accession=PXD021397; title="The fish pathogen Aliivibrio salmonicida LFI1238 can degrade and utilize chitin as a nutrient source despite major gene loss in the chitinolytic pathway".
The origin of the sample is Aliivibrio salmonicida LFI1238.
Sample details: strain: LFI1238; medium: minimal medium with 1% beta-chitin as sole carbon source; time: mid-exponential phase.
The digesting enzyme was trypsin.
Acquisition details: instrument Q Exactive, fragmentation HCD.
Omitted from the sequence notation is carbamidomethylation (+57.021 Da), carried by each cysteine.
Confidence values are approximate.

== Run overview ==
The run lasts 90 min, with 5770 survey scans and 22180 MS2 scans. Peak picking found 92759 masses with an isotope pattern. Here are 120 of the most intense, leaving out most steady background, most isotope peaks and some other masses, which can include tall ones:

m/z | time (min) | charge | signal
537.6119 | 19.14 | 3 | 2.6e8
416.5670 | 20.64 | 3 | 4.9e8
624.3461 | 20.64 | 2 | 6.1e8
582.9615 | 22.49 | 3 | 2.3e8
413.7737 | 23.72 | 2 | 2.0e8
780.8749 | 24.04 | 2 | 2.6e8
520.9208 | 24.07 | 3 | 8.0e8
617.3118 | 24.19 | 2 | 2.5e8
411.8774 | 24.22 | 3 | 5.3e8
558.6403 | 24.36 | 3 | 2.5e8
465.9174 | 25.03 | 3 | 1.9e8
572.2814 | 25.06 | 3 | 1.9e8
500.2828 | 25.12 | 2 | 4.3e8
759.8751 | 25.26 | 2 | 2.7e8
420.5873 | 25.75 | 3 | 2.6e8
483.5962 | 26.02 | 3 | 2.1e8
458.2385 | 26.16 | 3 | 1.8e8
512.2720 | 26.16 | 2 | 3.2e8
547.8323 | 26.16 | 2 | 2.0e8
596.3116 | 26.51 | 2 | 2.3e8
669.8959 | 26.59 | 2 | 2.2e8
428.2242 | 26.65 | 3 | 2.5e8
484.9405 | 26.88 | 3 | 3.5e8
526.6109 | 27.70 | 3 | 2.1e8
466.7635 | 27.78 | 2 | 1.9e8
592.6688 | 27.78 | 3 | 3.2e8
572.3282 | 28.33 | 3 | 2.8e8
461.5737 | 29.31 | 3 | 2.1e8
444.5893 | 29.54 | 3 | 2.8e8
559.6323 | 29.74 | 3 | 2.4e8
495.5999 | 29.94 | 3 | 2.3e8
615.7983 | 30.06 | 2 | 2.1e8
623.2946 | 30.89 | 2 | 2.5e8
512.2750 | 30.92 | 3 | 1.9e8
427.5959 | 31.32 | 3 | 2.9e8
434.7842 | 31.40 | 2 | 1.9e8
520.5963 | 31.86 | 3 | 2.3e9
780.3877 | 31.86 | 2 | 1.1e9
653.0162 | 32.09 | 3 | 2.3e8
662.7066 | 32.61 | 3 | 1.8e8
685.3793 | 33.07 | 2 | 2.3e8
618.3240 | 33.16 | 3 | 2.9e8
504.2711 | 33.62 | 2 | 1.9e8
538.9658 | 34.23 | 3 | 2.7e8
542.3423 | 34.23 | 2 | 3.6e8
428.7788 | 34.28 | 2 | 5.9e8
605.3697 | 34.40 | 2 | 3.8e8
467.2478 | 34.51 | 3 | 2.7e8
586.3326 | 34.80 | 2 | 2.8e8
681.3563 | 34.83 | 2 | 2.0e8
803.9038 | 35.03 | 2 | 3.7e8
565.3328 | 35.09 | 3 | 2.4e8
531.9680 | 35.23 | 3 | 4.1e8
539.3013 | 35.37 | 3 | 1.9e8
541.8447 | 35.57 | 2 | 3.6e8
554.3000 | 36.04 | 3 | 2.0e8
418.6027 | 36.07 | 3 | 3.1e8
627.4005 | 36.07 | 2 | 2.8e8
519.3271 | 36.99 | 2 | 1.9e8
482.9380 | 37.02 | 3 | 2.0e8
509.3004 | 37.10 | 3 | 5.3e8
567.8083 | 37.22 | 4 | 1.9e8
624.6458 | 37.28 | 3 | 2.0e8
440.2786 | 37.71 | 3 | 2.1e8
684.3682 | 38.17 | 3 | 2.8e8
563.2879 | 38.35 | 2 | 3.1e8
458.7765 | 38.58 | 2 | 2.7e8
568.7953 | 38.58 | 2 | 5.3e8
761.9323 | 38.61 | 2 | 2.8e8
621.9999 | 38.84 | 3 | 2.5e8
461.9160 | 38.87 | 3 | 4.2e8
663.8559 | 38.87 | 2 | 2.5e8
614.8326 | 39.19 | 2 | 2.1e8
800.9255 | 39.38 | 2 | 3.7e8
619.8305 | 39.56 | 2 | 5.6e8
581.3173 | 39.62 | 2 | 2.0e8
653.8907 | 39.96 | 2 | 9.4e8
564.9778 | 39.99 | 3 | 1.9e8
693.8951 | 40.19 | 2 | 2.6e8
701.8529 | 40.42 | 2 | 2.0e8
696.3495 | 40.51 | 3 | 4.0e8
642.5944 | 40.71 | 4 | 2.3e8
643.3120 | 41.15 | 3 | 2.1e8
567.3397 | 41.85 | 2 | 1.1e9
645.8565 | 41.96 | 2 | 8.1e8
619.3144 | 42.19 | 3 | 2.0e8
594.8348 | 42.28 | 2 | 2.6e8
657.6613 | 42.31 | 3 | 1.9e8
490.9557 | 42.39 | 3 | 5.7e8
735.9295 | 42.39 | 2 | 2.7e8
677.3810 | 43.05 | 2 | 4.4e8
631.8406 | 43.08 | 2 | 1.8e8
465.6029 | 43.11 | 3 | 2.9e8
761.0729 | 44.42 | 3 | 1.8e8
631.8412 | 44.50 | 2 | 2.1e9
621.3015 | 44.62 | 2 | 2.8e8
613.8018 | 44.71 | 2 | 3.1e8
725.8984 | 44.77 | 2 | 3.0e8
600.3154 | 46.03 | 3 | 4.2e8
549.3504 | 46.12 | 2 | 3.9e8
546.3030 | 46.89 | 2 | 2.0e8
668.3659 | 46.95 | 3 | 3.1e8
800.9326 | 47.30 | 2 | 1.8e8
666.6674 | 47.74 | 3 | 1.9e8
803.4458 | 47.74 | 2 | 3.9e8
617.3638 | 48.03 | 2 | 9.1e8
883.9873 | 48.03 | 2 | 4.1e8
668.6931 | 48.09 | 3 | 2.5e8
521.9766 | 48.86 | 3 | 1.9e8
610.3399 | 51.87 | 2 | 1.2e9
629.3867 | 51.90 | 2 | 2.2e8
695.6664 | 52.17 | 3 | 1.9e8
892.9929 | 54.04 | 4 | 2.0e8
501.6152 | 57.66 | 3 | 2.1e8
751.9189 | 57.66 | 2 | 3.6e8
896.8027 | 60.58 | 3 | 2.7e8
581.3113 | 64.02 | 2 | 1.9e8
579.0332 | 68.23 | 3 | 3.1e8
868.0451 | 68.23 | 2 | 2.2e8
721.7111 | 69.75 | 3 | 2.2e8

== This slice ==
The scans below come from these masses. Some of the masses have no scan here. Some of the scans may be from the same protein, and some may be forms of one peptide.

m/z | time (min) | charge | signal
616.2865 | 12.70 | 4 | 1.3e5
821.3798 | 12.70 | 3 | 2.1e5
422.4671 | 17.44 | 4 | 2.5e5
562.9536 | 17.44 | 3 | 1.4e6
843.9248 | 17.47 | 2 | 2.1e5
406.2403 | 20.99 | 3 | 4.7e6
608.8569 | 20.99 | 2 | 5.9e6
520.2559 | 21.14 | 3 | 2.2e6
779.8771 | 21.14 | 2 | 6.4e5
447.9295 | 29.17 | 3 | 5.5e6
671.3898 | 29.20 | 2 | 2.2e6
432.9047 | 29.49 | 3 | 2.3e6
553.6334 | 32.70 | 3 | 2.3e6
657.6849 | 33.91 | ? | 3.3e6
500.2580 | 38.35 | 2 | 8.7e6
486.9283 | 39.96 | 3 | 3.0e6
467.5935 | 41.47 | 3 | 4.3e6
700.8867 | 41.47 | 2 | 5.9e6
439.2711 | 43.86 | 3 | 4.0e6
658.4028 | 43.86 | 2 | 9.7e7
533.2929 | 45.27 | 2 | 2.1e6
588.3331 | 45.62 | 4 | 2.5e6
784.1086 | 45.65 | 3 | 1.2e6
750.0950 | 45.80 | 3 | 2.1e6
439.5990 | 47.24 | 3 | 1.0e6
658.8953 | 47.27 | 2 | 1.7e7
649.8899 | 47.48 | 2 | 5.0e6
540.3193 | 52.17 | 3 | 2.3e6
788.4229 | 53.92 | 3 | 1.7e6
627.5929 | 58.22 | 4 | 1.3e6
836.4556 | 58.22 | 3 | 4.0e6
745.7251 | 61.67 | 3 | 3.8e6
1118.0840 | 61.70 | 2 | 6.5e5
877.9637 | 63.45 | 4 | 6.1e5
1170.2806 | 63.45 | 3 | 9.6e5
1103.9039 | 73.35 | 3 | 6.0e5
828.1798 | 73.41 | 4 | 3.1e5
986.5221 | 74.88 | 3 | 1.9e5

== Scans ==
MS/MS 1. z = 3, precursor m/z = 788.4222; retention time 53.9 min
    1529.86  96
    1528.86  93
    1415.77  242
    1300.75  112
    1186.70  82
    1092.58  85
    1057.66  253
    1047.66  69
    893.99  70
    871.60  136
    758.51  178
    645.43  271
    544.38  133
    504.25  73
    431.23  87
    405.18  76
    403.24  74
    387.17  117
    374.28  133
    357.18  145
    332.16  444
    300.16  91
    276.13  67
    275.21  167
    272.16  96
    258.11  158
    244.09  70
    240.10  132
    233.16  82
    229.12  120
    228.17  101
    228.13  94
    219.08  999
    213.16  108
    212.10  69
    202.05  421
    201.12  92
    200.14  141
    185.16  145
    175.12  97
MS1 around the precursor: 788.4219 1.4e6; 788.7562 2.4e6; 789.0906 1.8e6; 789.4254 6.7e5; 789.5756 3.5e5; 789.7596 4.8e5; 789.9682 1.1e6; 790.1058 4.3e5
Fragment assignments: 219.08 = b2, 332.16 = b3, 645.43 = y6, 1057.66 = y10, 1415.77 = y13, 758.51 = y7, 275.21 = y2, 258.11 = int EQ, 185.16 = int IV-CO, 357.18 = int VEQ, 871.60 = y8, 544.38 = y5, 374.28 = y3, 240.10 = int EQ-H2O, 229.12 = int VE, 387.17 = int EQF-H2O, 1300.75 = y12, 213.16 = int IV, 228.17 = int VK, 1529.86 = y14 isotope, 272.16 = int ITG, 1528.86 = y14, 201.12 = int VE-CO, 300.16 = int GEL, 431.23 = b4, 1186.70 = y11, 405.18 = int EQF, 403.24 = a4, 504.25 = int VEQF, 893.99 = y16-NH3++, 244.09 = int NE, 276.13 = int QF
Leading candidate: AM[+15.9949]IVEQFIDNEGELITGIVKK
P(correct): 0.99
Protein: Transcription termination/antitermination protein NusA (nusA, B6ENE1)

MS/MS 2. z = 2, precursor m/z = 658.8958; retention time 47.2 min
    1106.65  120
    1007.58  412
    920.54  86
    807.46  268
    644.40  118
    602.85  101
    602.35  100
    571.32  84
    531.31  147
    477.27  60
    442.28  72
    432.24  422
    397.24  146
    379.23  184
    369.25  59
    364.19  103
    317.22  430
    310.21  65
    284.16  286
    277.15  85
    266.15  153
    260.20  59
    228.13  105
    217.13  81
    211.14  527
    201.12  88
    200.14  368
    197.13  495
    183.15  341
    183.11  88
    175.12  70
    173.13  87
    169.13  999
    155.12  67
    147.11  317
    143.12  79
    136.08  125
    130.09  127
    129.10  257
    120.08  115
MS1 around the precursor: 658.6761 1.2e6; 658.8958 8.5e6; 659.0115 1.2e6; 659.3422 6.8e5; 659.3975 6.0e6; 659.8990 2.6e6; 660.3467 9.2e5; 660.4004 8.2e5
Fragment assignments: 169.13 = int PV-CO, 211.14 = b2, 197.13 = int PV, 317.22 = y3, 432.24 = y4, 1007.58 = y9, 183.15 = a2, 147.11 = y1, 284.16 = int PVS, 807.46 = y7, 129.10 = y1-H2O, 379.23 = b4-H2O, 266.15 = int PVS-H2O, 531.31 = y5, 397.24 = b4, 130.09 = y1-NH3, 136.08 = Imm-Y, 1106.65 = y10, 644.40 = y6, 364.19 = int SIY, 602.85 = y11++ isotope, 602.35 = y11++, 201.12 = int SI, 183.11 = int SI-H2O, 173.13 = int SI-CO, 920.54 = y8, 277.15 = int IY, 310.21 = b3, 477.27 = int SIYL, 369.25 = a4, 260.20 = y2
Leading candidate: IPVSIYLVN[+0.9840]GIK
P(correct): 0.99
Protein: RNA-binding protein Hfq (hfq, B6EMQ7)

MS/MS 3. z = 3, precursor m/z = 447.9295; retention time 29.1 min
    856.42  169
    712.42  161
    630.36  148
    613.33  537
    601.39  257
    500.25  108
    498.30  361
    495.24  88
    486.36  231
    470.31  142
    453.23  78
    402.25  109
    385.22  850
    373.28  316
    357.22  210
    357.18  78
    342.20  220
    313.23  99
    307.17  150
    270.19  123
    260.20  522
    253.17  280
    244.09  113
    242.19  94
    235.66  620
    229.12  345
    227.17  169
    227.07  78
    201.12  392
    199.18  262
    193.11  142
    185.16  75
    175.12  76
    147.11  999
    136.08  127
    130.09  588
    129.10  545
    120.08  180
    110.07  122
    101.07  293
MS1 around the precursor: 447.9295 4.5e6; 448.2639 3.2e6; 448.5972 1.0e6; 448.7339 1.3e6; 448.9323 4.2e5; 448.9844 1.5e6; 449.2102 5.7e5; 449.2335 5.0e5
Fragment assignments: 147.11 = y1, 385.22 = b3, 130.09 = y1-NH3, 129.10 = y1-H2O, 613.33 = b5, 260.20 = y2, 201.12 = int DI-CO, 498.30 = b4, 229.12 = int DI, 373.28 = y3, 101.07 = Imm-Q, 253.17 = b2-NH3, 199.18 = int LL-CO, 601.39 = y5, 486.36 = y4, 342.20 = int DLL, 357.22 = a3, 856.42 = b7, 227.17 = int LL, 712.42 = y6-NH3, 307.17 = b5++, 193.11 = b3++, 470.31 = a4, 270.19 = b2, 244.09 = int DQ, 500.25 = int RDID, 242.19 = y2-H2O, 357.18 = int IDQ
Leading candidate: LRDIDQDLLIK
P(correct): 0.99
Protein: PilZ domain-containing protein (VSAL_II0695, B6ERW5)

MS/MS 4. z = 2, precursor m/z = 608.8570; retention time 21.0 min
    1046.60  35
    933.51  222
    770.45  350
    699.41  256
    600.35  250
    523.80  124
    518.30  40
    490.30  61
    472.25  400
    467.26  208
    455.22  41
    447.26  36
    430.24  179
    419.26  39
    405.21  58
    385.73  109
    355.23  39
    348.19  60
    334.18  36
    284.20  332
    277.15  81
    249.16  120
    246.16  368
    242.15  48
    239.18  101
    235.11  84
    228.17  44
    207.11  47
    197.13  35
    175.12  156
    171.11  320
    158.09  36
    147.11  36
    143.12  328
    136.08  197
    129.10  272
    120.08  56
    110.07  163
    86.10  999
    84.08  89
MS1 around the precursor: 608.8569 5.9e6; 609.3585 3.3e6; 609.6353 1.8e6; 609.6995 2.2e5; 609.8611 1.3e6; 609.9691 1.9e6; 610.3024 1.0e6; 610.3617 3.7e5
Fragment assignments: 86.10 = Imm-L/I, 472.25 = y4, 246.16 = y2, 770.45 = y7, 284.20 = b3, 143.12 = a2, 171.11 = b2, 699.41 = y6, 600.35 = y5, 933.51 = y8, 467.26 = y8++, 136.08 = Imm-Y, 175.12 = y1, 523.80 = y9++, 249.16 = int LY-CO, 385.73 = y7++, 84.08 = Imm-K-NH3, 235.11 = int YA, 277.15 = int LY, 490.30 = a5, 348.19 = int LYA, 207.11 = int YA-CO, 228.17 = int VK, 455.22 = y4-NH3, 518.30 = b5, 419.26 = a4, 334.18 = int YAV, 158.09 = y1-NH3, 447.26 = b4, 1046.60 = y9
Leading candidate: GLLYAVKPEAR
P(correct): 0.99
Protein: Transcription termination/antitermination protein NusA (nusA, B6ENE1)

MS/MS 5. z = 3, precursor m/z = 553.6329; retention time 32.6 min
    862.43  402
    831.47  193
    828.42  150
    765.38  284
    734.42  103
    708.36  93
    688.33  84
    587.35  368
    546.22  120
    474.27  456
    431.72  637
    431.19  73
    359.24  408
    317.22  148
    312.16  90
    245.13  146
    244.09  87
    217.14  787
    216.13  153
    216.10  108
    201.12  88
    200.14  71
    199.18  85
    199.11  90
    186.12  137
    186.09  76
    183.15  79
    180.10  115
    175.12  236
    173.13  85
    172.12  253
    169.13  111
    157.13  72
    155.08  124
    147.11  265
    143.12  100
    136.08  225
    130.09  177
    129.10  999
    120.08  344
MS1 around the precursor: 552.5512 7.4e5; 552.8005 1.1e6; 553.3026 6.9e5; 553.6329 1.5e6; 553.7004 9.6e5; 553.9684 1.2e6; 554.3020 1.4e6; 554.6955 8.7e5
Fragment assignments: 474.27 = y4, 359.24 = y3, 587.35 = y5, 120.08 = b3-H2O++, 175.12 = y1, 831.47 = y7, 828.42 = b8, 734.42 = y6, 200.14 = b2
Leading candidate: AKGQSLQDPFLN[+0.9840]ALR
P(correct): 0.99
Protein: RNA-binding protein Hfq (hfq, B6EMQ7)

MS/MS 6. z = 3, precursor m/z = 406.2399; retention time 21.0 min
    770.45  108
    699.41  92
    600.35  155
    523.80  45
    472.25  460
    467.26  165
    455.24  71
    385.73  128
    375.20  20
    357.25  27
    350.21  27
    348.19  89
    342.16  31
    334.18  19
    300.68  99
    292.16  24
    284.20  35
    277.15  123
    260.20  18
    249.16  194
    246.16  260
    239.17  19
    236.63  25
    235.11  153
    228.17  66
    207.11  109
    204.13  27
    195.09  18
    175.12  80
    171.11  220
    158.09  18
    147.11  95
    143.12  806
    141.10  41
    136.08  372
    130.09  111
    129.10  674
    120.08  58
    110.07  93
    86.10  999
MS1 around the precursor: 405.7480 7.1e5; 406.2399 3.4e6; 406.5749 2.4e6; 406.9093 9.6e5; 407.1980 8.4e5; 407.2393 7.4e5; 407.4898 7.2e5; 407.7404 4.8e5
The same neutral mass as scan 4, at another charge and at about the same time. Recurring here: scan 4's y2, y4, y5, y6, y7, y7++, y8++ and y9++.
Fragment assignments: 86.10 = Imm-L/I, 143.12 = a2, 472.25 = y4, 136.08 = Imm-Y, 246.16 = y2, 171.11 = b2, 249.16 = int LY-CO, 467.26 = y8++, 600.35 = y5, 235.11 = int YA, 385.73 = y7++, 277.15 = int LY, 207.11 = int YA-CO, 770.45 = y7, 300.68 = y5++, 699.41 = y6, 348.19 = int LYA, 175.12 = y1, 228.17 = int VK, 523.80 = y9++, 284.20 = b3, 350.21 = y6++, 236.63 = y4++, 292.16 = y5-NH3++, 375.20 = y3, 334.18 = int YAV, 158.09 = y1-NH3
Leading candidate: GLLYAVKPEAR
P(correct): 0.99
Protein: Transcription termination/antitermination protein NusA (nusA, B6ENE1)

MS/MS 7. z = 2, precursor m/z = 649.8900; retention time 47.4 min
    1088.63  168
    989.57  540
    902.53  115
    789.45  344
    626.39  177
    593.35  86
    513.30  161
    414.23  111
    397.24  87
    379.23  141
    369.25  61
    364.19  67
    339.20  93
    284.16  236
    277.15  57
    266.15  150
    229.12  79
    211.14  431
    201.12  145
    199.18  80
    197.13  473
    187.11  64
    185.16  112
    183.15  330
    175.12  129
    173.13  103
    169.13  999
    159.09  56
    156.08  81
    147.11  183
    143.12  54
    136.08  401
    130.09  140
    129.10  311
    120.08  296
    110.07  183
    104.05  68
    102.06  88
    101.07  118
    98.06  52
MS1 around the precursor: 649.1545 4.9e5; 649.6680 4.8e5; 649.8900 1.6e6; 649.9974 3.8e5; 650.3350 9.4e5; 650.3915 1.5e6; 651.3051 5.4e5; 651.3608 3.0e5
Compared with scan 2, this peptide measures about 18.01 Da lighter. Shared peaks include that scan's b2, b4 and y1. Shifted by that mass: scan 2's y4 to 414.23, y5 to 513.30, y6 to 626.39, y7 to 789.45, y8 to 902.53.
Fragment assignments: 169.13 = int PV-CO, 989.57 = y9, 197.13 = int PV, 211.14 = b2, 136.08 = Imm-Y, 789.45 = y7, 183.15 = a2, 129.10 = y1-H2O, 284.16 = int PVS, 147.11 = y1, 626.39 = y6, 1088.63 = y10, 513.30 = y5, 266.15 = int PVS-H2O, 201.12 = int SI, 379.23 = b4-H2O, 130.09 = y1-NH3, 902.53 = y8, 414.23 = y4, 173.13 = int SI-CO, 397.24 = b4, 593.35 = y11++, 364.19 = int SIY, 187.11 = int VS, 369.25 = a4, 277.15 = int IY
Leading candidate: IPVSIYLVN[-17.0265]GIK
P(correct): 0.70
Not ruled out: anything else, probability 0.30
Protein: RNA-binding protein Hfq (hfq, B6EMQ7), if the peptide is right

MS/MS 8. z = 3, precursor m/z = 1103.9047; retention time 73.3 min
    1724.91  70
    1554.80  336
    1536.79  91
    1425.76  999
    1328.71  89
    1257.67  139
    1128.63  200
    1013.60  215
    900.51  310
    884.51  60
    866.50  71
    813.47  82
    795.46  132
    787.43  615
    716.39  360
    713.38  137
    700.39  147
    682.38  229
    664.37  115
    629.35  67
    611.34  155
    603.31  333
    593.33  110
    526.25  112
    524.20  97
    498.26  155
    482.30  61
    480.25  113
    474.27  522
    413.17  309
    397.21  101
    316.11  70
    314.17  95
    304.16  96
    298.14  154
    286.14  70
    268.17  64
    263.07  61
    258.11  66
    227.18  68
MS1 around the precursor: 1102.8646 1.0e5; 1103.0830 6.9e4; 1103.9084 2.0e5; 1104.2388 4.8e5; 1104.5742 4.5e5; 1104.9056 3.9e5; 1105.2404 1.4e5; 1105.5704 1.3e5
Fragment assignments: 1425.76 = y13, 787.43 = y7, 474.27 = y4, 716.39 = y6, 1554.80 = y14, 603.31 = y5, 900.51 = y8, 413.17 = int PAED, 682.38 = b7-H2O, 1013.60 = y9, 1128.63 = y10, 498.26 = b5-H2O, 611.34 = b6-H2O, 298.14 = int EPA, 700.39 = b7, 1257.67 = y11, 713.38 = y13++, 795.46 = b8-H2O, 526.25 = int PAEDL, 397.21 = b4-H2O, 304.16 = y2, 314.17 = b3, 1536.79 = y14-H2O, 1328.71 = y12, 813.47 = b8, 866.50 = b9-H2O, 316.11 = int AED, 286.14 = int LDG, 1724.91 = y16, 227.18 = int LL, 629.35 = b6, 258.11 = int QE, 884.51 = b9
Leading candidate: EALTTLALAQEESLDGIEPAEDLLALEGLER
P(correct): 0.99
Protein: Transcription termination/antitermination protein NusA (nusA, B6ENE1)

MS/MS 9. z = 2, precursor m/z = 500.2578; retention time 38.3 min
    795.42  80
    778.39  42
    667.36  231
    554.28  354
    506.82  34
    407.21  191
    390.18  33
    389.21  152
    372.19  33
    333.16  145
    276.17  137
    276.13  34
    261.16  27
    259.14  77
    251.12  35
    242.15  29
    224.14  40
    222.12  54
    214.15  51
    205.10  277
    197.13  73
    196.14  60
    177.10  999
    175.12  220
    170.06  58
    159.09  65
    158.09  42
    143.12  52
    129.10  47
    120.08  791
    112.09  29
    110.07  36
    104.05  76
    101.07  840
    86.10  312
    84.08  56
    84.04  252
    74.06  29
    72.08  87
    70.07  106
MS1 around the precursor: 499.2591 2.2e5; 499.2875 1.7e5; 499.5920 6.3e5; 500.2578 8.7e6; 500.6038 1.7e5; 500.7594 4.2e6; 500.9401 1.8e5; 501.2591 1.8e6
Fragment assignments: 177.10 = a2, 101.07 = Imm-Q, 120.08 = Imm-F, 554.28 = y4, 86.10 = Imm-L/I, 205.10 = b2, 84.04 = Imm-Q-NH3, 667.36 = y5, 175.12 = y1, 407.21 = y3, 389.21 = y6-H2O++, 333.16 = b3, 276.17 = y2, 795.42 = y6, 259.14 = y2-NH3, 104.05 = Imm-M, 214.15 = int QL-CO, 778.39 = y6-NH3, 158.09 = y1-NH3, 276.13 = int FQ, 390.18 = y3-NH3, 74.06 = Imm-T, 242.15 = int QL, 112.09 = Imm-R-NH3, 261.16 = int LF
Leading candidate: GFQLFMTR
P(correct): 0.99
Protein: Transcription termination/antitermination protein NusA (nusA, B6ENE1)

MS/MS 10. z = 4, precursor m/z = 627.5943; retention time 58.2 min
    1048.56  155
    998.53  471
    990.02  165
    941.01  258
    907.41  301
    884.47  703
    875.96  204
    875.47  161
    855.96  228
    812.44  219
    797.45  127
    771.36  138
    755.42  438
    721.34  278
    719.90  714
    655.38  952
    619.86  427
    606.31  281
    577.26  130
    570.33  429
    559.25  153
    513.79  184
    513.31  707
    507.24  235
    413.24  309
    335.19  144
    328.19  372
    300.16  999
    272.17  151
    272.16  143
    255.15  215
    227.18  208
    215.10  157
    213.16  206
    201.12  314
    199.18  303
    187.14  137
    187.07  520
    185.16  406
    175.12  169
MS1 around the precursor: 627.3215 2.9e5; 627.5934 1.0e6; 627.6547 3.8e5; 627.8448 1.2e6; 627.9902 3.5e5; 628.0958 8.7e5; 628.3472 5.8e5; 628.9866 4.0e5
Fragment assignments: 300.16 = b3, 655.38 = y11++, 719.90 = y12++, 513.31 = y4, 884.47 = b9, 187.07 = b2, 755.42 = y13++, 570.33 = y9++, 619.86 = y10++, 185.16 = int IV-CO, 328.19 = int IVD, 413.24 = b4, 199.18 = int II-CO, 941.01 = y17++, 855.96 = y15++, 812.44 = y14++, 255.15 = y2-NH3, 227.18 = int II, 213.16 = int IV, 875.96 = y16-NH3++, 513.79 = y8++, 175.12 = y1, 990.02 = y18-NH3++, 875.47 = y16-H2O++, 215.10 = int VD, 272.17 = y2, 272.16 = a3
Leading candidate: DAIIVDLGSNAEAVILREDQLPR
P(correct): 0.99
Protein: Transcription termination/antitermination protein NusA (nusA, B6ENE1)
Looks chimeric with: EGYQVILAVWDVGDTSK (3+, m/z 627.32): 335.19 = y3, 507.24 = y5, 577.26 = b5, 606.31 = y6, 721.34 = y7, 907.41 = y8

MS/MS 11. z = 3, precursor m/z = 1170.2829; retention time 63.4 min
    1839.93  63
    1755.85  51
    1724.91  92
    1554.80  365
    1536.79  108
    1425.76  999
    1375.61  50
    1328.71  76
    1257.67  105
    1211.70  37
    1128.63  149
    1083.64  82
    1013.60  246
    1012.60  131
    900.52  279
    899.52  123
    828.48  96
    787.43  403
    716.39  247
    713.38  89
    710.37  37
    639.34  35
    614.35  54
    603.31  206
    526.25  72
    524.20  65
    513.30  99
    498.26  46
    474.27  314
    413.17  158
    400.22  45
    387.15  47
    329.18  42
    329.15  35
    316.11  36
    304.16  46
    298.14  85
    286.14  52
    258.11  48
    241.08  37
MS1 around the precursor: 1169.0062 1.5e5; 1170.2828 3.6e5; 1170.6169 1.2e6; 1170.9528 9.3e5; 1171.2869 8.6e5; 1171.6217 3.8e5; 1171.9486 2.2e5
Against scan 8, this peptide measures about 199.13 Da heavier. The peaks in common include that scan's y9, y10, y11, y12, y13, y13++, y14 and y16. Shifted by that mass: that scan's b3 to 513.30 (b5 here), b6 to 828.48 (b8 here), b7 to 899.52 (b9 here), b8 to 1012.60 (b10 here), b9 to 1083.64 (b11 here).
Fragment assignments: 1425.76 = y13, 787.43 = y7, 1554.80 = y14, 474.27 = y4, 900.52 = y8, 716.39 = y6, 1013.60 = y9, 603.31 = y5, 413.17 = int PAED, 1128.63 = y10, 1012.60 = b10, 899.52 = b9, 1536.79 = y14-H2O, 1257.67 = y11, 513.30 = b5, 828.48 = b8, 1724.91 = y16, 713.38 = y13++, 298.14 = int EPA, 1083.64 = b11, 1328.71 = y12, 526.25 = int PAEDL, 1839.93 = y17, 614.35 = b6, 286.14 = int LDG, 258.11 = int QE, 387.15 = int QEE, 304.16 = y2, 400.22 = b4, 329.18 = b3, 1211.70 = b12, 316.11 = int AED, 639.34 = int PAEDLL, 329.15 = int AQE
Leading candidate: AKEALTTLALAQEESLDGIEPAEDLLALEGLER
P(correct): 0.99
Protein: Transcription termination/antitermination protein NusA (nusA, B6ENE1)

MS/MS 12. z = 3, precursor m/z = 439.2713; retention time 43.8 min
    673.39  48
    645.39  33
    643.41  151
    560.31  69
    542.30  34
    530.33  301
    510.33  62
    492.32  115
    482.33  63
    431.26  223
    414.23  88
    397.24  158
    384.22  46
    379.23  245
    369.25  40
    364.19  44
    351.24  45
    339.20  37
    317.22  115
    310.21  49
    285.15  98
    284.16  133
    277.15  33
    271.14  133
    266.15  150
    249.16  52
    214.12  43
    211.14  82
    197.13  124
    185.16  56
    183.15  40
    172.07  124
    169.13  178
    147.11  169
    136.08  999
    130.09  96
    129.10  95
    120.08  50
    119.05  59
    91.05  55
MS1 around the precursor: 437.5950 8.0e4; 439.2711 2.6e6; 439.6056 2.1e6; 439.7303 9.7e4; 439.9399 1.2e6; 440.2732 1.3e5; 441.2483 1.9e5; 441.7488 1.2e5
Relative to scan 2, this peptide measures about 0.98 Da lighter. Shared peaks include that scan's b2, b3, b4, y1 and y3. Moved by the same mass: that scan's y4 to 431.26, y5 to 530.33, y6 to 643.41.
Fragment assignments: 136.08 = Imm-Y, 530.33 = y5, 379.23 = b4-H2O, 431.26 = y4, 169.13 = int PV-CO, 147.11 = y1, 397.24 = b4, 643.41 = y6, 266.15 = int PVS-H2O, 271.14 = int VNG, 284.16 = int PVS, 172.07 = int NG, 197.13 = int PV, 492.32 = b5-H2O, 317.22 = y3, 285.15 = int NGI, 130.09 = y1-NH3, 129.10 = y1-H2O, 414.23 = y4-NH3, 211.14 = b2, 560.31 = int PVSIY, 482.33 = a5, 510.33 = b5, 249.16 = int IY-CO, 310.21 = b3, 673.39 = b6, 384.22 = int LVNG, 364.19 = int SIY, 214.12 = int VN, 183.15 = a2, 369.25 = a4, 645.39 = a6, 277.15 = int IY
Leading candidate: IPVSIYLVNGIK
P(correct): 0.99
Protein: RNA-binding protein Hfq (hfq, B6EMQ7)

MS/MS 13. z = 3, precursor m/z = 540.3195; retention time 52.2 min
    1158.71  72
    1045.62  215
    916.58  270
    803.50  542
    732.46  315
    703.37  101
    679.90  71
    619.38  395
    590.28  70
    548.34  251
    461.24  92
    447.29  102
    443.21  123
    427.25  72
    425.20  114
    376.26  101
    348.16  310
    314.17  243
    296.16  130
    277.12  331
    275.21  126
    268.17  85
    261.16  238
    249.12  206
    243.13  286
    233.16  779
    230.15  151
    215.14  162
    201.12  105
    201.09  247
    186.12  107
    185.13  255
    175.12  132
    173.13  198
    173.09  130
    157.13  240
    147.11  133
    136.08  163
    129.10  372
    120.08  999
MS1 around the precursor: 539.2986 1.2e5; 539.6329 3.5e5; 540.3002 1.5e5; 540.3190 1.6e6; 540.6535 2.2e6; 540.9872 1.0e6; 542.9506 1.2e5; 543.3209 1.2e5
Fragment assignments: 120.08 = Imm-F, 233.16 = a2, 803.50 = y8, 619.38 = y6, 129.10 = y1-H2O, 277.12 = int FE, 732.46 = y7, 348.16 = int FEA, 243.13 = int LE, 916.58 = y9, 185.13 = int AL, 548.34 = y5, 201.09 = int EA, 314.17 = int EAL, 157.13 = int AL-CO, 261.16 = b2, 1045.62 = y10, 249.12 = int FE-CO, 215.14 = int LE-CO, 230.15 = int TK, 147.11 = y1, 173.09 = int AT, 296.16 = int EAL-H2O, 275.21 = y2, 443.21 = int EALE, 447.29 = y4, 703.37 = b6, 376.26 = y3, 461.24 = b4, 1158.71 = y11, 427.25 = int ALEI, 679.90 = y13++
Leading candidate: IFEALEIALATATKK
P(correct): 0.99
Protein: Transcription termination/antitermination protein NusA (nusA, B6ENE1)

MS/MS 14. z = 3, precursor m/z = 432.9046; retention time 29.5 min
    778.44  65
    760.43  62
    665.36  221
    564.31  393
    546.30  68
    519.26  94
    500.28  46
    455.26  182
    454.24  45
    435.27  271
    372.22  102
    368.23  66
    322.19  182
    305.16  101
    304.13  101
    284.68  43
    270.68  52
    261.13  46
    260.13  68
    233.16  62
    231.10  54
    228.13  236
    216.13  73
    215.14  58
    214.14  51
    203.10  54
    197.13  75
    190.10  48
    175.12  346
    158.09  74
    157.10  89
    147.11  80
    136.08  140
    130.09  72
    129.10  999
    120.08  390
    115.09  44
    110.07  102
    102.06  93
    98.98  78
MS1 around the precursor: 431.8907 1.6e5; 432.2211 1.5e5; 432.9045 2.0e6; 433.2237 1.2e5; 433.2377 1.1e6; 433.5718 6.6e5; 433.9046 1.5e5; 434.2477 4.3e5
Fragment assignments: 129.10 = int GV-CO, 564.31 = y4, 120.08 = Imm-F, 175.12 = y1, 435.27 = y3, 665.36 = y5, 322.19 = y2, 455.26 = b5-CH4SO, 372.22 = b4, 305.16 = y2-NH3, 304.13 = int GVM[+15.9949], 519.26 = b5, 102.06 = Imm-E, 157.10 = int GV, 197.13 = int LT-H2O, 158.09 = y1-NH3, 216.13 = b2, 260.13 = b5++, 546.30 = y4-H2O, 778.44 = y6, 760.43 = y6-H2O, 215.14 = int LT, 203.10 = int TE-CO, 231.10 = int TE, 261.13 = int M[+15.9949]L, 454.24 = y7-H2O++
Leading candidate: SKGVM[+15.9949]LTELFR
P(correct): 0.99
Protein: Transcription termination/antitermination protein NusA (nusA, B6ENE1)

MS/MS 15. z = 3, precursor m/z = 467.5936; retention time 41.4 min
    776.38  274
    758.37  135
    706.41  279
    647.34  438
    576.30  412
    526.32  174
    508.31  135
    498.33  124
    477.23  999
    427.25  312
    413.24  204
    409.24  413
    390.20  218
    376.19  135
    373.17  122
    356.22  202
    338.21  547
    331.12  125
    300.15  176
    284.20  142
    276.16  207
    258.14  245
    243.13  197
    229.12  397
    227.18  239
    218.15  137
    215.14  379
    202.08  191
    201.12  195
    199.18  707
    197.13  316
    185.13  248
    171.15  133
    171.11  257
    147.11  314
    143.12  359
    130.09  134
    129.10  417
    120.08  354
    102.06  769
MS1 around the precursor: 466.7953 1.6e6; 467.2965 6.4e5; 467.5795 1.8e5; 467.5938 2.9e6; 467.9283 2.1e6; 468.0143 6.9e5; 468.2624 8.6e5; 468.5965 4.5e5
Fragment assignments: 477.23 = y4, 102.06 = a1, 199.18 = int IL-CO, 338.21 = b3-H2O, 647.34 = y6, 129.10 = y1-H2O, 409.24 = b4-H2O, 576.30 = y5, 229.12 = int VE, 215.14 = a2, 143.12 = int AV-CO, 147.11 = y1, 427.25 = b4, 776.38 = y7, 171.11 = int AV, 185.13 = int LA, 258.14 = y2-H2O, 227.18 = int IL, 390.20 = y3, 276.16 = y2, 356.22 = b3, 243.13 = b2, 201.12 = int VE-CO, 202.08 = int SN, 300.15 = int VEA, 526.32 = b5, 284.20 = int LAV, 508.31 = b5-H2O, 758.37 = y7-H2O, 130.09 = y1-NH3, 331.12 = int SNE, 373.17 = y3-NH3
Leading candidate: EILAVVEAVSNEK
P(correct): 0.99
Protein: Transcription termination/antitermination protein NusA (nusA, B6ENE1)

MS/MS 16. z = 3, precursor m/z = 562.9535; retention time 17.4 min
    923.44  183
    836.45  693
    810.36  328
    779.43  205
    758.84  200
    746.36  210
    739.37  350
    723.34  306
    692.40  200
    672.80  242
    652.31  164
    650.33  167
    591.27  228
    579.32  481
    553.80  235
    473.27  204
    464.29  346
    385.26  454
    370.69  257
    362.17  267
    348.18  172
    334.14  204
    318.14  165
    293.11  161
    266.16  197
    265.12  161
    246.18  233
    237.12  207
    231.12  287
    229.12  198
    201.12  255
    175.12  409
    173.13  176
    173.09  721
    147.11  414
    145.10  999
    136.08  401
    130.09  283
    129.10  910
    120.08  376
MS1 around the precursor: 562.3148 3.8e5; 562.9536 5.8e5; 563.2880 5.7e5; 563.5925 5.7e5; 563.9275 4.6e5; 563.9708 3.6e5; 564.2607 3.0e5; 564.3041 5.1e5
Fragment assignments: 129.10 = y1-H2O, 836.45 = y8, 579.32 = y5, 147.11 = y1, 120.08 = Imm-F, 464.29 = y4, 723.34 = b6, 130.09 = y1-NH3, 362.17 = b6++, 246.18 = y2, 779.43 = y7, 334.14 = int DAF, 692.40 = y6, 266.16 = b2, 318.14 = b5-NH3++, 652.31 = b5
Leading candidate: KHQEEAQGSIDAFVK
P(correct): 0.99
Protein: Transcription termination/antitermination protein NusA (nusA, B6ENE1)

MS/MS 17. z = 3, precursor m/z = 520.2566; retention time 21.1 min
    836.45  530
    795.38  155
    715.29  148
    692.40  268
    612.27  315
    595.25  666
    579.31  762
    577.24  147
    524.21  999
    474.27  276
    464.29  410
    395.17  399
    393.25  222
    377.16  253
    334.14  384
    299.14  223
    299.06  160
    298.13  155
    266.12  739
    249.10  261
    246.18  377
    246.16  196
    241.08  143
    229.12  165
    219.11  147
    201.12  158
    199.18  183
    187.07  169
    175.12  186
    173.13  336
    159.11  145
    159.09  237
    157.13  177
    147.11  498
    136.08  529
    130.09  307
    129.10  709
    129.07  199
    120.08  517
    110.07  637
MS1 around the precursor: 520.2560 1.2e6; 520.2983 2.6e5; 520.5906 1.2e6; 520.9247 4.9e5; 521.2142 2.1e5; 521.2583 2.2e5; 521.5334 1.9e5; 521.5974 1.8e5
Compared with scan 16, the neutral mass is about 128.09 Da lighter. Shared peaks include that scan's y1, y2, y4, y5, y6 and y8. Shifted by that mass, divided by the ion's charge: that scan's b5 to 524.21 (b4 here), b6 to 595.25 (b5 here), b6++ to 298.13 (b5++ here).
Fragment assignments: 524.21 = b4, 579.31 = y5, 266.12 = b2, 129.10 = y1-H2O, 595.25 = b5, 110.07 = Imm-H, 836.45 = y8, 120.08 = Imm-F, 147.11 = y1, 464.29 = y4, 395.17 = b3, 334.14 = int DAF, 246.18 = y2, 173.13 = int SI-CO, 130.09 = y1-NH3, 692.40 = y6, 249.10 = b2-NH3, 377.16 = b3-H2O, 393.25 = y3, 187.07 = int DA, 229.12 = int ID, 201.12 = int SI, 298.13 = b5++, 219.11 = int AF, 577.24 = b5-H2O
Leading candidate: HQEEAQGSIDAFVK
P(correct): 0.99
Protein: Transcription termination/antitermination protein NusA (nusA, B6ENE1)

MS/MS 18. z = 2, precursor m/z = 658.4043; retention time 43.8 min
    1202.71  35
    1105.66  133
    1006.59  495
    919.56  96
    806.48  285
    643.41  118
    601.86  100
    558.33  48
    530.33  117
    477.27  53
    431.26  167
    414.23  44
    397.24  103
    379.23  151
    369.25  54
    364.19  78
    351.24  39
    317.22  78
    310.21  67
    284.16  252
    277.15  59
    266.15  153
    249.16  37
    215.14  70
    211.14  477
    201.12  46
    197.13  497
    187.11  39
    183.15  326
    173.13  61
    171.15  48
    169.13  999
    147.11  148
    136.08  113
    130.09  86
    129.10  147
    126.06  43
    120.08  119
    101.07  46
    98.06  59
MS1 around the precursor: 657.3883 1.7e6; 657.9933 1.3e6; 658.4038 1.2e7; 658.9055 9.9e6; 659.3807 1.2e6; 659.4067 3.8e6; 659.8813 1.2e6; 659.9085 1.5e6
Same neutral mass as scan 12, in a different charge state and at about the same time. Recurring here: that scan's b2, b3, b4, y1, y3, y4, y5 and y6.
Fragment assignments: 169.13 = int PV-CO, 197.13 = int PV, 1006.59 = y9, 211.14 = b2, 183.15 = a2, 806.48 = y7, 284.16 = int PVS, 431.26 = y4, 266.15 = int PVS-H2O, 379.23 = b4-H2O, 147.11 = y1, 129.10 = y1-H2O, 1105.66 = y10, 643.41 = y6, 530.33 = y5, 136.08 = Imm-Y, 397.24 = b4, 601.86 = y11++, 919.56 = y8, 130.09 = y1-NH3, 317.22 = y3, 364.19 = int SIY, 310.21 = b3, 173.13 = int SI-CO, 277.15 = int IY, 369.25 = a4, 477.27 = int SIYL, 201.12 = int SI, 414.23 = y4-NH3, 187.11 = int VS, 249.16 = int IY-CO, 1202.71 = y11
Leading candidate: IPVSIYLVNGIK
P(correct): 0.99
Protein: RNA-binding protein Hfq (hfq, B6EMQ7)

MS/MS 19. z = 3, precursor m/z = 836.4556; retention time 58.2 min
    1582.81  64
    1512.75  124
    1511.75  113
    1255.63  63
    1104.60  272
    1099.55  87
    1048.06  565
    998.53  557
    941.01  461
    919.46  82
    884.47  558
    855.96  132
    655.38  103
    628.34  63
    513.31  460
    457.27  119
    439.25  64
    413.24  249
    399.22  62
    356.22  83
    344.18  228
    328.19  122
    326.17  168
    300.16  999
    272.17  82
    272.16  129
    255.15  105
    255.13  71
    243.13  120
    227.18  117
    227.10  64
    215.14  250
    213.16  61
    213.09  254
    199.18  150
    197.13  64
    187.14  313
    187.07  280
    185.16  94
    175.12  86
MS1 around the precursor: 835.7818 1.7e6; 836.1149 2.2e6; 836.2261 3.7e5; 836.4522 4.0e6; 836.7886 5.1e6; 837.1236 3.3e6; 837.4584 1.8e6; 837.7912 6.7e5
Same neutral mass as scan 10, at another charge and at about the same time. Recurring here: that scan's b4, b9, y1, y2, y4, y11++, y15++ and y17++.
Fragment assignments: 300.16 = b3, 1048.06 = y19++, 884.47 = b9, 941.01 = y17++, 513.31 = y4, 187.07 = b2, 1104.60 = y20++, 413.24 = b4, 199.18 = int II-CO, 855.96 = y15++, 272.16 = a3, 328.19 = int IVD, 227.18 = int II, 255.15 = y2-NH3, 655.38 = y11++, 185.16 = int IV-CO, 175.12 = y1, 272.17 = y2, 628.34 = y5, 213.16 = int IV
Leading candidate: DAIIVDLGSNAEAVILREDQLPR
P(correct): 0.95
Protein: Transcription termination/antitermination protein NusA (nusA, B6ENE1)
Looks chimeric with: TIEILVPDLPESVADATVATWHK (3+, m/z 835.78): 215.14 = b2, 344.18 = b3, 457.27 = b4, 1099.55 = y10, 1511.75 = y14

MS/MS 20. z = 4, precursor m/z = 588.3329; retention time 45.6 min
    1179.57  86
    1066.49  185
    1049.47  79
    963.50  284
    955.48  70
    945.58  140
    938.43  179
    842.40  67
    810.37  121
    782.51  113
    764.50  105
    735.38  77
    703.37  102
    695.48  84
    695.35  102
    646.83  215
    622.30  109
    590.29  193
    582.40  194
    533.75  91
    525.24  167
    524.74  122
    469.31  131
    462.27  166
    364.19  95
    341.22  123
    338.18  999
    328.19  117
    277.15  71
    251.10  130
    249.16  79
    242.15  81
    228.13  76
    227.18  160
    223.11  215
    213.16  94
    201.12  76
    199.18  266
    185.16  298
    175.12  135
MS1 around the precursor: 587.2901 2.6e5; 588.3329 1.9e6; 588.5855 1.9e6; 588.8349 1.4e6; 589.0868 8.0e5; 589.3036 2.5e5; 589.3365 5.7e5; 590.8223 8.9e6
Fragment assignments: 338.18 = y2, 199.18 = int LL-CO, 223.11 = int SY-CO, 646.83 = y10++, 582.40 = b5, 590.29 = y9++, 1066.49 = y8, 938.43 = y7, 525.24 = y8-NH3++, 227.18 = int LL, 945.58 = b8, 175.12 = y1, 469.31 = b4, 251.10 = int SY, 341.22 = int LNL, 524.74 = y8-H2O++, 810.37 = y6, 782.51 = b7, 764.50 = b7-H2O, 695.35 = y5, 703.37 = y11++, 364.19 = int LSY, 533.75 = y8++, 1179.57 = y9, 695.48 = b6, 242.15 = int IQ, 1049.47 = y8-NH3, 249.16 = int YL-CO, 228.13 = int LN, 201.12 = int LS, 277.15 = int YL
Leading candidate: KLNLLLSYLLIQQDNKDYR
P(correct): 0.99
Protein: PilZ domain-containing protein (VSAL_II0695, B6ERW5)

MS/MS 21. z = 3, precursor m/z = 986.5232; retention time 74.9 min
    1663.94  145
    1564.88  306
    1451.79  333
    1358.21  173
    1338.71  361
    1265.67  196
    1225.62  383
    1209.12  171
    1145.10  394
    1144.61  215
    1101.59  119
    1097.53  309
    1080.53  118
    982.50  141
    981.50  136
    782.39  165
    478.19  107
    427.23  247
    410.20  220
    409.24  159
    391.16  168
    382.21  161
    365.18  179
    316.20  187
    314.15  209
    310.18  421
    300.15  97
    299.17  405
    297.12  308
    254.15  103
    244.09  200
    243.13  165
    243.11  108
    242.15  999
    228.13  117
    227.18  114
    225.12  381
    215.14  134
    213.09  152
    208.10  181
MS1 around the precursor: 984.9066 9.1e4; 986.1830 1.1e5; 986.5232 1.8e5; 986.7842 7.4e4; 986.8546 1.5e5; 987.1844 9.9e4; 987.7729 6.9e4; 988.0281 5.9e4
Fragment assignments: 242.15 = b2, 310.18 = y2, 299.17 = b3, 1145.10 = b20++, 1225.62 = y10, 225.12 = b2-NH3, 1338.71 = y11, 1451.79 = y12, 1097.53 = y9, 1564.88 = y13, 427.23 = b4, 410.20 = b4-NH3, 1144.61 = y19++, 314.15 = int QGQ, 244.09 = int DQ, 1265.67 = y21++, 1358.21 = y23++, 391.16 = int FDQ, 243.13 = int IE, 782.39 = y6, 409.24 = y3, 1663.94 = y14, 982.50 = y8, 215.14 = int IE-CO, 227.18 = int IL, 243.11 = int NQ, 478.19 = int SFDQ
Leading candidate: LQGQIESFDQFVILLKN[+0.9840]TVNQMVYK via the M+1 peak
P(correct): 0.90
Protein: RNA-binding protein Hfq (hfq, B6EMQ7)

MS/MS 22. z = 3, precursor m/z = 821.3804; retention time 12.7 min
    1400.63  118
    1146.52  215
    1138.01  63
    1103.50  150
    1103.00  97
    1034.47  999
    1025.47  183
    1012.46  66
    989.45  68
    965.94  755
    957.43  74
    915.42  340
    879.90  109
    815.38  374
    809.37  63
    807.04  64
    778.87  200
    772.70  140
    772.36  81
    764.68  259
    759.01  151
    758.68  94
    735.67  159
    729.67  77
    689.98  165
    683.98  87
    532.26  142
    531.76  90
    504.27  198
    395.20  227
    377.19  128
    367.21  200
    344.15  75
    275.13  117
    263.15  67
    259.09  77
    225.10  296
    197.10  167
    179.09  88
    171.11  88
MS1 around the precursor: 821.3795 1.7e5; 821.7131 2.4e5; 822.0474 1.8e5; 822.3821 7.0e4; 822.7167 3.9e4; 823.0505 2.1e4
Fragment assignments: 1034.47 = y18++, 965.94 = y17++, 815.38 = precursor-H2O+++, 915.42 = y16++, 225.10 = int SH, 764.68 = y20+++, 395.20 = b4, 1146.52 = y20++, 778.87 = y13++, 367.21 = a4, 504.27 = a5, 1025.47 = y18-H2O++, 197.10 = int SH-CO, 735.67 = y19+++, 1103.50 = y19++ isotope, 532.26 = b5, 377.19 = b4-H2O, 1400.63 = y12, 275.13 = int HH, 879.90 = y15++, 1103.00 = y19++, 531.76 = b10++, 171.11 = b2, 259.09 = y2-H2O, 957.43 = y17-NH3++, 989.45 = y8, 1138.01 = y20-NH3++
Leading candidate: AVSHHTASDRPQGERPQETTEE
P(correct): 0.90
Protein: RNA-binding protein Hfq (hfq, B6EMQ7)

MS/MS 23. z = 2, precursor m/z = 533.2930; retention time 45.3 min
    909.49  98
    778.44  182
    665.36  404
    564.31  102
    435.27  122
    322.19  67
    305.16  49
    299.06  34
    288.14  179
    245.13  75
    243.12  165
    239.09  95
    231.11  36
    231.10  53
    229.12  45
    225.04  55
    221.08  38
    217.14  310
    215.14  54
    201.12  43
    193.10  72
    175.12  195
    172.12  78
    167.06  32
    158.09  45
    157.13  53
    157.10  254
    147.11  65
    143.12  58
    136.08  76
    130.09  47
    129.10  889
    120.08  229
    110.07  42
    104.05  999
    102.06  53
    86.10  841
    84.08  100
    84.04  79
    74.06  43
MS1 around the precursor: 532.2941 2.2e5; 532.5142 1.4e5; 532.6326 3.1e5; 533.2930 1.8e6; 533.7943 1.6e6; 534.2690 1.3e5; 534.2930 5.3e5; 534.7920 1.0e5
Relative to scan 14, the neutral mass is about 231.12 Da lighter. Shared peaks include scan 14's y1, y2, y3, y4, y5 and y6. Shifted by that mass: that scan's b5 to 288.14 (b3 here).
Fragment assignments: 104.05 = Imm-M, 129.10 = a2, 86.10 = Imm-L/I, 665.36 = y5, 217.14 = int ML-CO, 157.10 = b2, 120.08 = Imm-F, 175.12 = y1, 778.44 = y6, 288.14 = b3, 435.27 = y3, 564.31 = y4, 909.49 = y7, 84.04 = Imm-E-H2O, 245.13 = int ML, 322.19 = y2, 215.14 = int LT, 231.10 = int TE, 102.06 = Imm-E, 305.16 = y2-NH3, 158.09 = y1-NH3, 74.06 = Imm-T
Leading candidate: GVMLTELFR
P(correct): 0.99
Protein: Transcription termination/antitermination protein NusA (nusA, B6ENE1)

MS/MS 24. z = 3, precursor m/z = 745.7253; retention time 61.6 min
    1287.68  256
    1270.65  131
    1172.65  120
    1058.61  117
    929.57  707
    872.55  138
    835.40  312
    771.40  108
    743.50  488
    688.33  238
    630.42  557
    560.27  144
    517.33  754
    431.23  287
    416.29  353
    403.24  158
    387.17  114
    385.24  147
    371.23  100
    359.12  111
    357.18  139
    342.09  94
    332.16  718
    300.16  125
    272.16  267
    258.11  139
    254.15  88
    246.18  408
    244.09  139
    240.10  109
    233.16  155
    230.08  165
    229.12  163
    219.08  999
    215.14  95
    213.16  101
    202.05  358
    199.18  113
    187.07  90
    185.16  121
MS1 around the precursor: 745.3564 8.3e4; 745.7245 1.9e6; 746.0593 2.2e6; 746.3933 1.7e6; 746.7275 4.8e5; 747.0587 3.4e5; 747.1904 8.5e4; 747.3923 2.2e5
Compared with scan 1, the neutral mass is about 128.09 Da lighter. Shared peaks include scan 1's b2, b3 and b4. Shifted by that mass: that scan's y3 to 246.18 (y2 here), y5 to 416.29 (y4 here), y6 to 517.33 (y5 here), y7 to 630.42 (y6 here), y8 to 743.50 (y7 here).
Fragment assignments: 219.08 = b2, 517.33 = y5, 332.16 = b3, 929.57 = y9, 630.42 = y6, 743.50 = y7, 246.18 = y2, 416.29 = y4, 835.40 = b7, 431.23 = b4, 272.16 = int ITG, 1287.68 = y12, 688.33 = b6, 230.08 = int DN, 229.12 = int VE, 403.24 = a4, 385.24 = int LITG, 560.27 = b5, 258.11 = int EQ, 357.18 = int VEQ, 244.09 = int NE, 872.55 = y8, 1270.65 = y12-NH3, 300.16 = int GEL, 185.16 = int IV-CO, 1172.65 = y11, 1058.61 = y10, 359.12 = int DNE, 240.10 = int EQ-H2O, 771.40 = b7-CH4SO, 213.16 = int IV, 371.23 = int TGIV, 215.14 = int IT, 187.07 = int EG, 254.15 = int ITG-H2O
Leading candidate: AM[+15.9949]IVEQFIDNEGELITGIVK
P(correct): 0.99
Protein: Transcription termination/antitermination protein NusA (nusA, B6ENE1)

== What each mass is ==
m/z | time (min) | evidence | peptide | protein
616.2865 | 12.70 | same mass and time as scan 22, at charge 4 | AVSHHTASDRPQGERPQETTEE | hfq
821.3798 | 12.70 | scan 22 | AVSHHTASDRPQGERPQETTEE | hfq
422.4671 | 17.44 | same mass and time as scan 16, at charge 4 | KHQEEAQGSIDAFVK | nusA
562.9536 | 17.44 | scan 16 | KHQEEAQGSIDAFVK | nusA
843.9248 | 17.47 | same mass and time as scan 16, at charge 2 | KHQEEAQGSIDAFVK | nusA
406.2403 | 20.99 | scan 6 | GLLYAVKPEAR | nusA
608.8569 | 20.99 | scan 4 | GLLYAVKPEAR | nusA
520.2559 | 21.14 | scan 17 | HQEEAQGSIDAFVK | nusA
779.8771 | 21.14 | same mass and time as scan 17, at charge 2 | HQEEAQGSIDAFVK | nusA
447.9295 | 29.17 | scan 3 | LRDIDQDLLIK | PilZ domain-containing protein (B6ERW5)
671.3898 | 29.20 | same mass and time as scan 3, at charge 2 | LRDIDQDLLIK | PilZ domain-containing protein (B6ERW5)
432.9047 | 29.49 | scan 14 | SKGVM[+15.9949]LTELFR | nusA
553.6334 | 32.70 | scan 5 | AKGQSLQDPFLN[+0.9840]ALR | hfq
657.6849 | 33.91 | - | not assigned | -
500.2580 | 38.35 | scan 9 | GFQLFMTR | nusA
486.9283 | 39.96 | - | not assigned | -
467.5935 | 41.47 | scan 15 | EILAVVEAVSNEK | nusA
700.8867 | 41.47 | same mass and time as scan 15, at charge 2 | EILAVVEAVSNEK | nusA
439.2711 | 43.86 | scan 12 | IPVSIYLVNGIK | hfq
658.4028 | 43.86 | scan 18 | IPVSIYLVNGIK | hfq
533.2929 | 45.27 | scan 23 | GVMLTELFR | nusA
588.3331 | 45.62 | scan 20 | KLNLLLSYLLIQQDNKDYR | PilZ domain-containing protein (B6ERW5)
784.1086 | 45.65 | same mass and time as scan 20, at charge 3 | KLNLLLSYLLIQQDNKDYR | PilZ domain-containing protein (B6ERW5)
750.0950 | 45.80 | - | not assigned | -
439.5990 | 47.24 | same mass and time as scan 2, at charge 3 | IPVSIYLVN[+0.9840]GIK | hfq
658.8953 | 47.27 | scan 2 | IPVSIYLVN[+0.9840]GIK | hfq
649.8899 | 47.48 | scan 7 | IPVSIYLVN[-17.0265]GIK (uncertain) | hfq, if the peptide is right
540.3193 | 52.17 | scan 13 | IFEALEIALATATKK | nusA
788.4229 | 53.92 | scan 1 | AM[+15.9949]IVEQFIDNEGELITGIVKK | nusA
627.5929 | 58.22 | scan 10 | DAIIVDLGSNAEAVILREDQLPR | nusA
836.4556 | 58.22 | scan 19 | DAIIVDLGSNAEAVILREDQLPR | nusA
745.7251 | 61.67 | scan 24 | AM[+15.9949]IVEQFIDNEGELITGIVK | nusA
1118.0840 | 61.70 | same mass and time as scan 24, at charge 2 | AM[+15.9949]IVEQFIDNEGELITGIVK | nusA
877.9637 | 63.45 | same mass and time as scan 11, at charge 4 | AKEALTTLALAQEESLDGIEPAEDLLALEGLER | nusA
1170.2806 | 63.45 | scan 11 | AKEALTTLALAQEESLDGIEPAEDLLALEGLER | nusA
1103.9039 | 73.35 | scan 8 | EALTTLALAQEESLDGIEPAEDLLALEGLER | nusA
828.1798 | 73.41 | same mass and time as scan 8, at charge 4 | EALTTLALAQEESLDGIEPAEDLLALEGLER | nusA
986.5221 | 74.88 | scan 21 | LQGQIESFDQFVILLKN[+0.9840]TVNQMVYK via the M+1 peak | hfq

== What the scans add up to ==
- Scans 1, 4, 6, 8, 9, 10, 11, 13, 14, 15, 16, 17, 19, 23 and 24: 13 peptides of Transcription termination/antitermination protein NusA (nusA, B6ENE1). These scans cover residues 4-16, 23-37, 124-144, 148-170, 181-210, 347-361 and 410-442 of its 495 residues.
- Scans 2, 5, 12, 18, 21 and 22: 4 peptides of RNA-binding protein Hfq (hfq, B6EMQ7). These scans cover residues 2-16, 20-56 and 67-88 of its 88 residues. Scan 7 may belong here too.
- Scans 3 and 20: 2 peptides of PilZ domain-containing protein (VSAL_II0695, B6ERW5). These scans cover residues 78-96 and 159-169 of its 189 residues.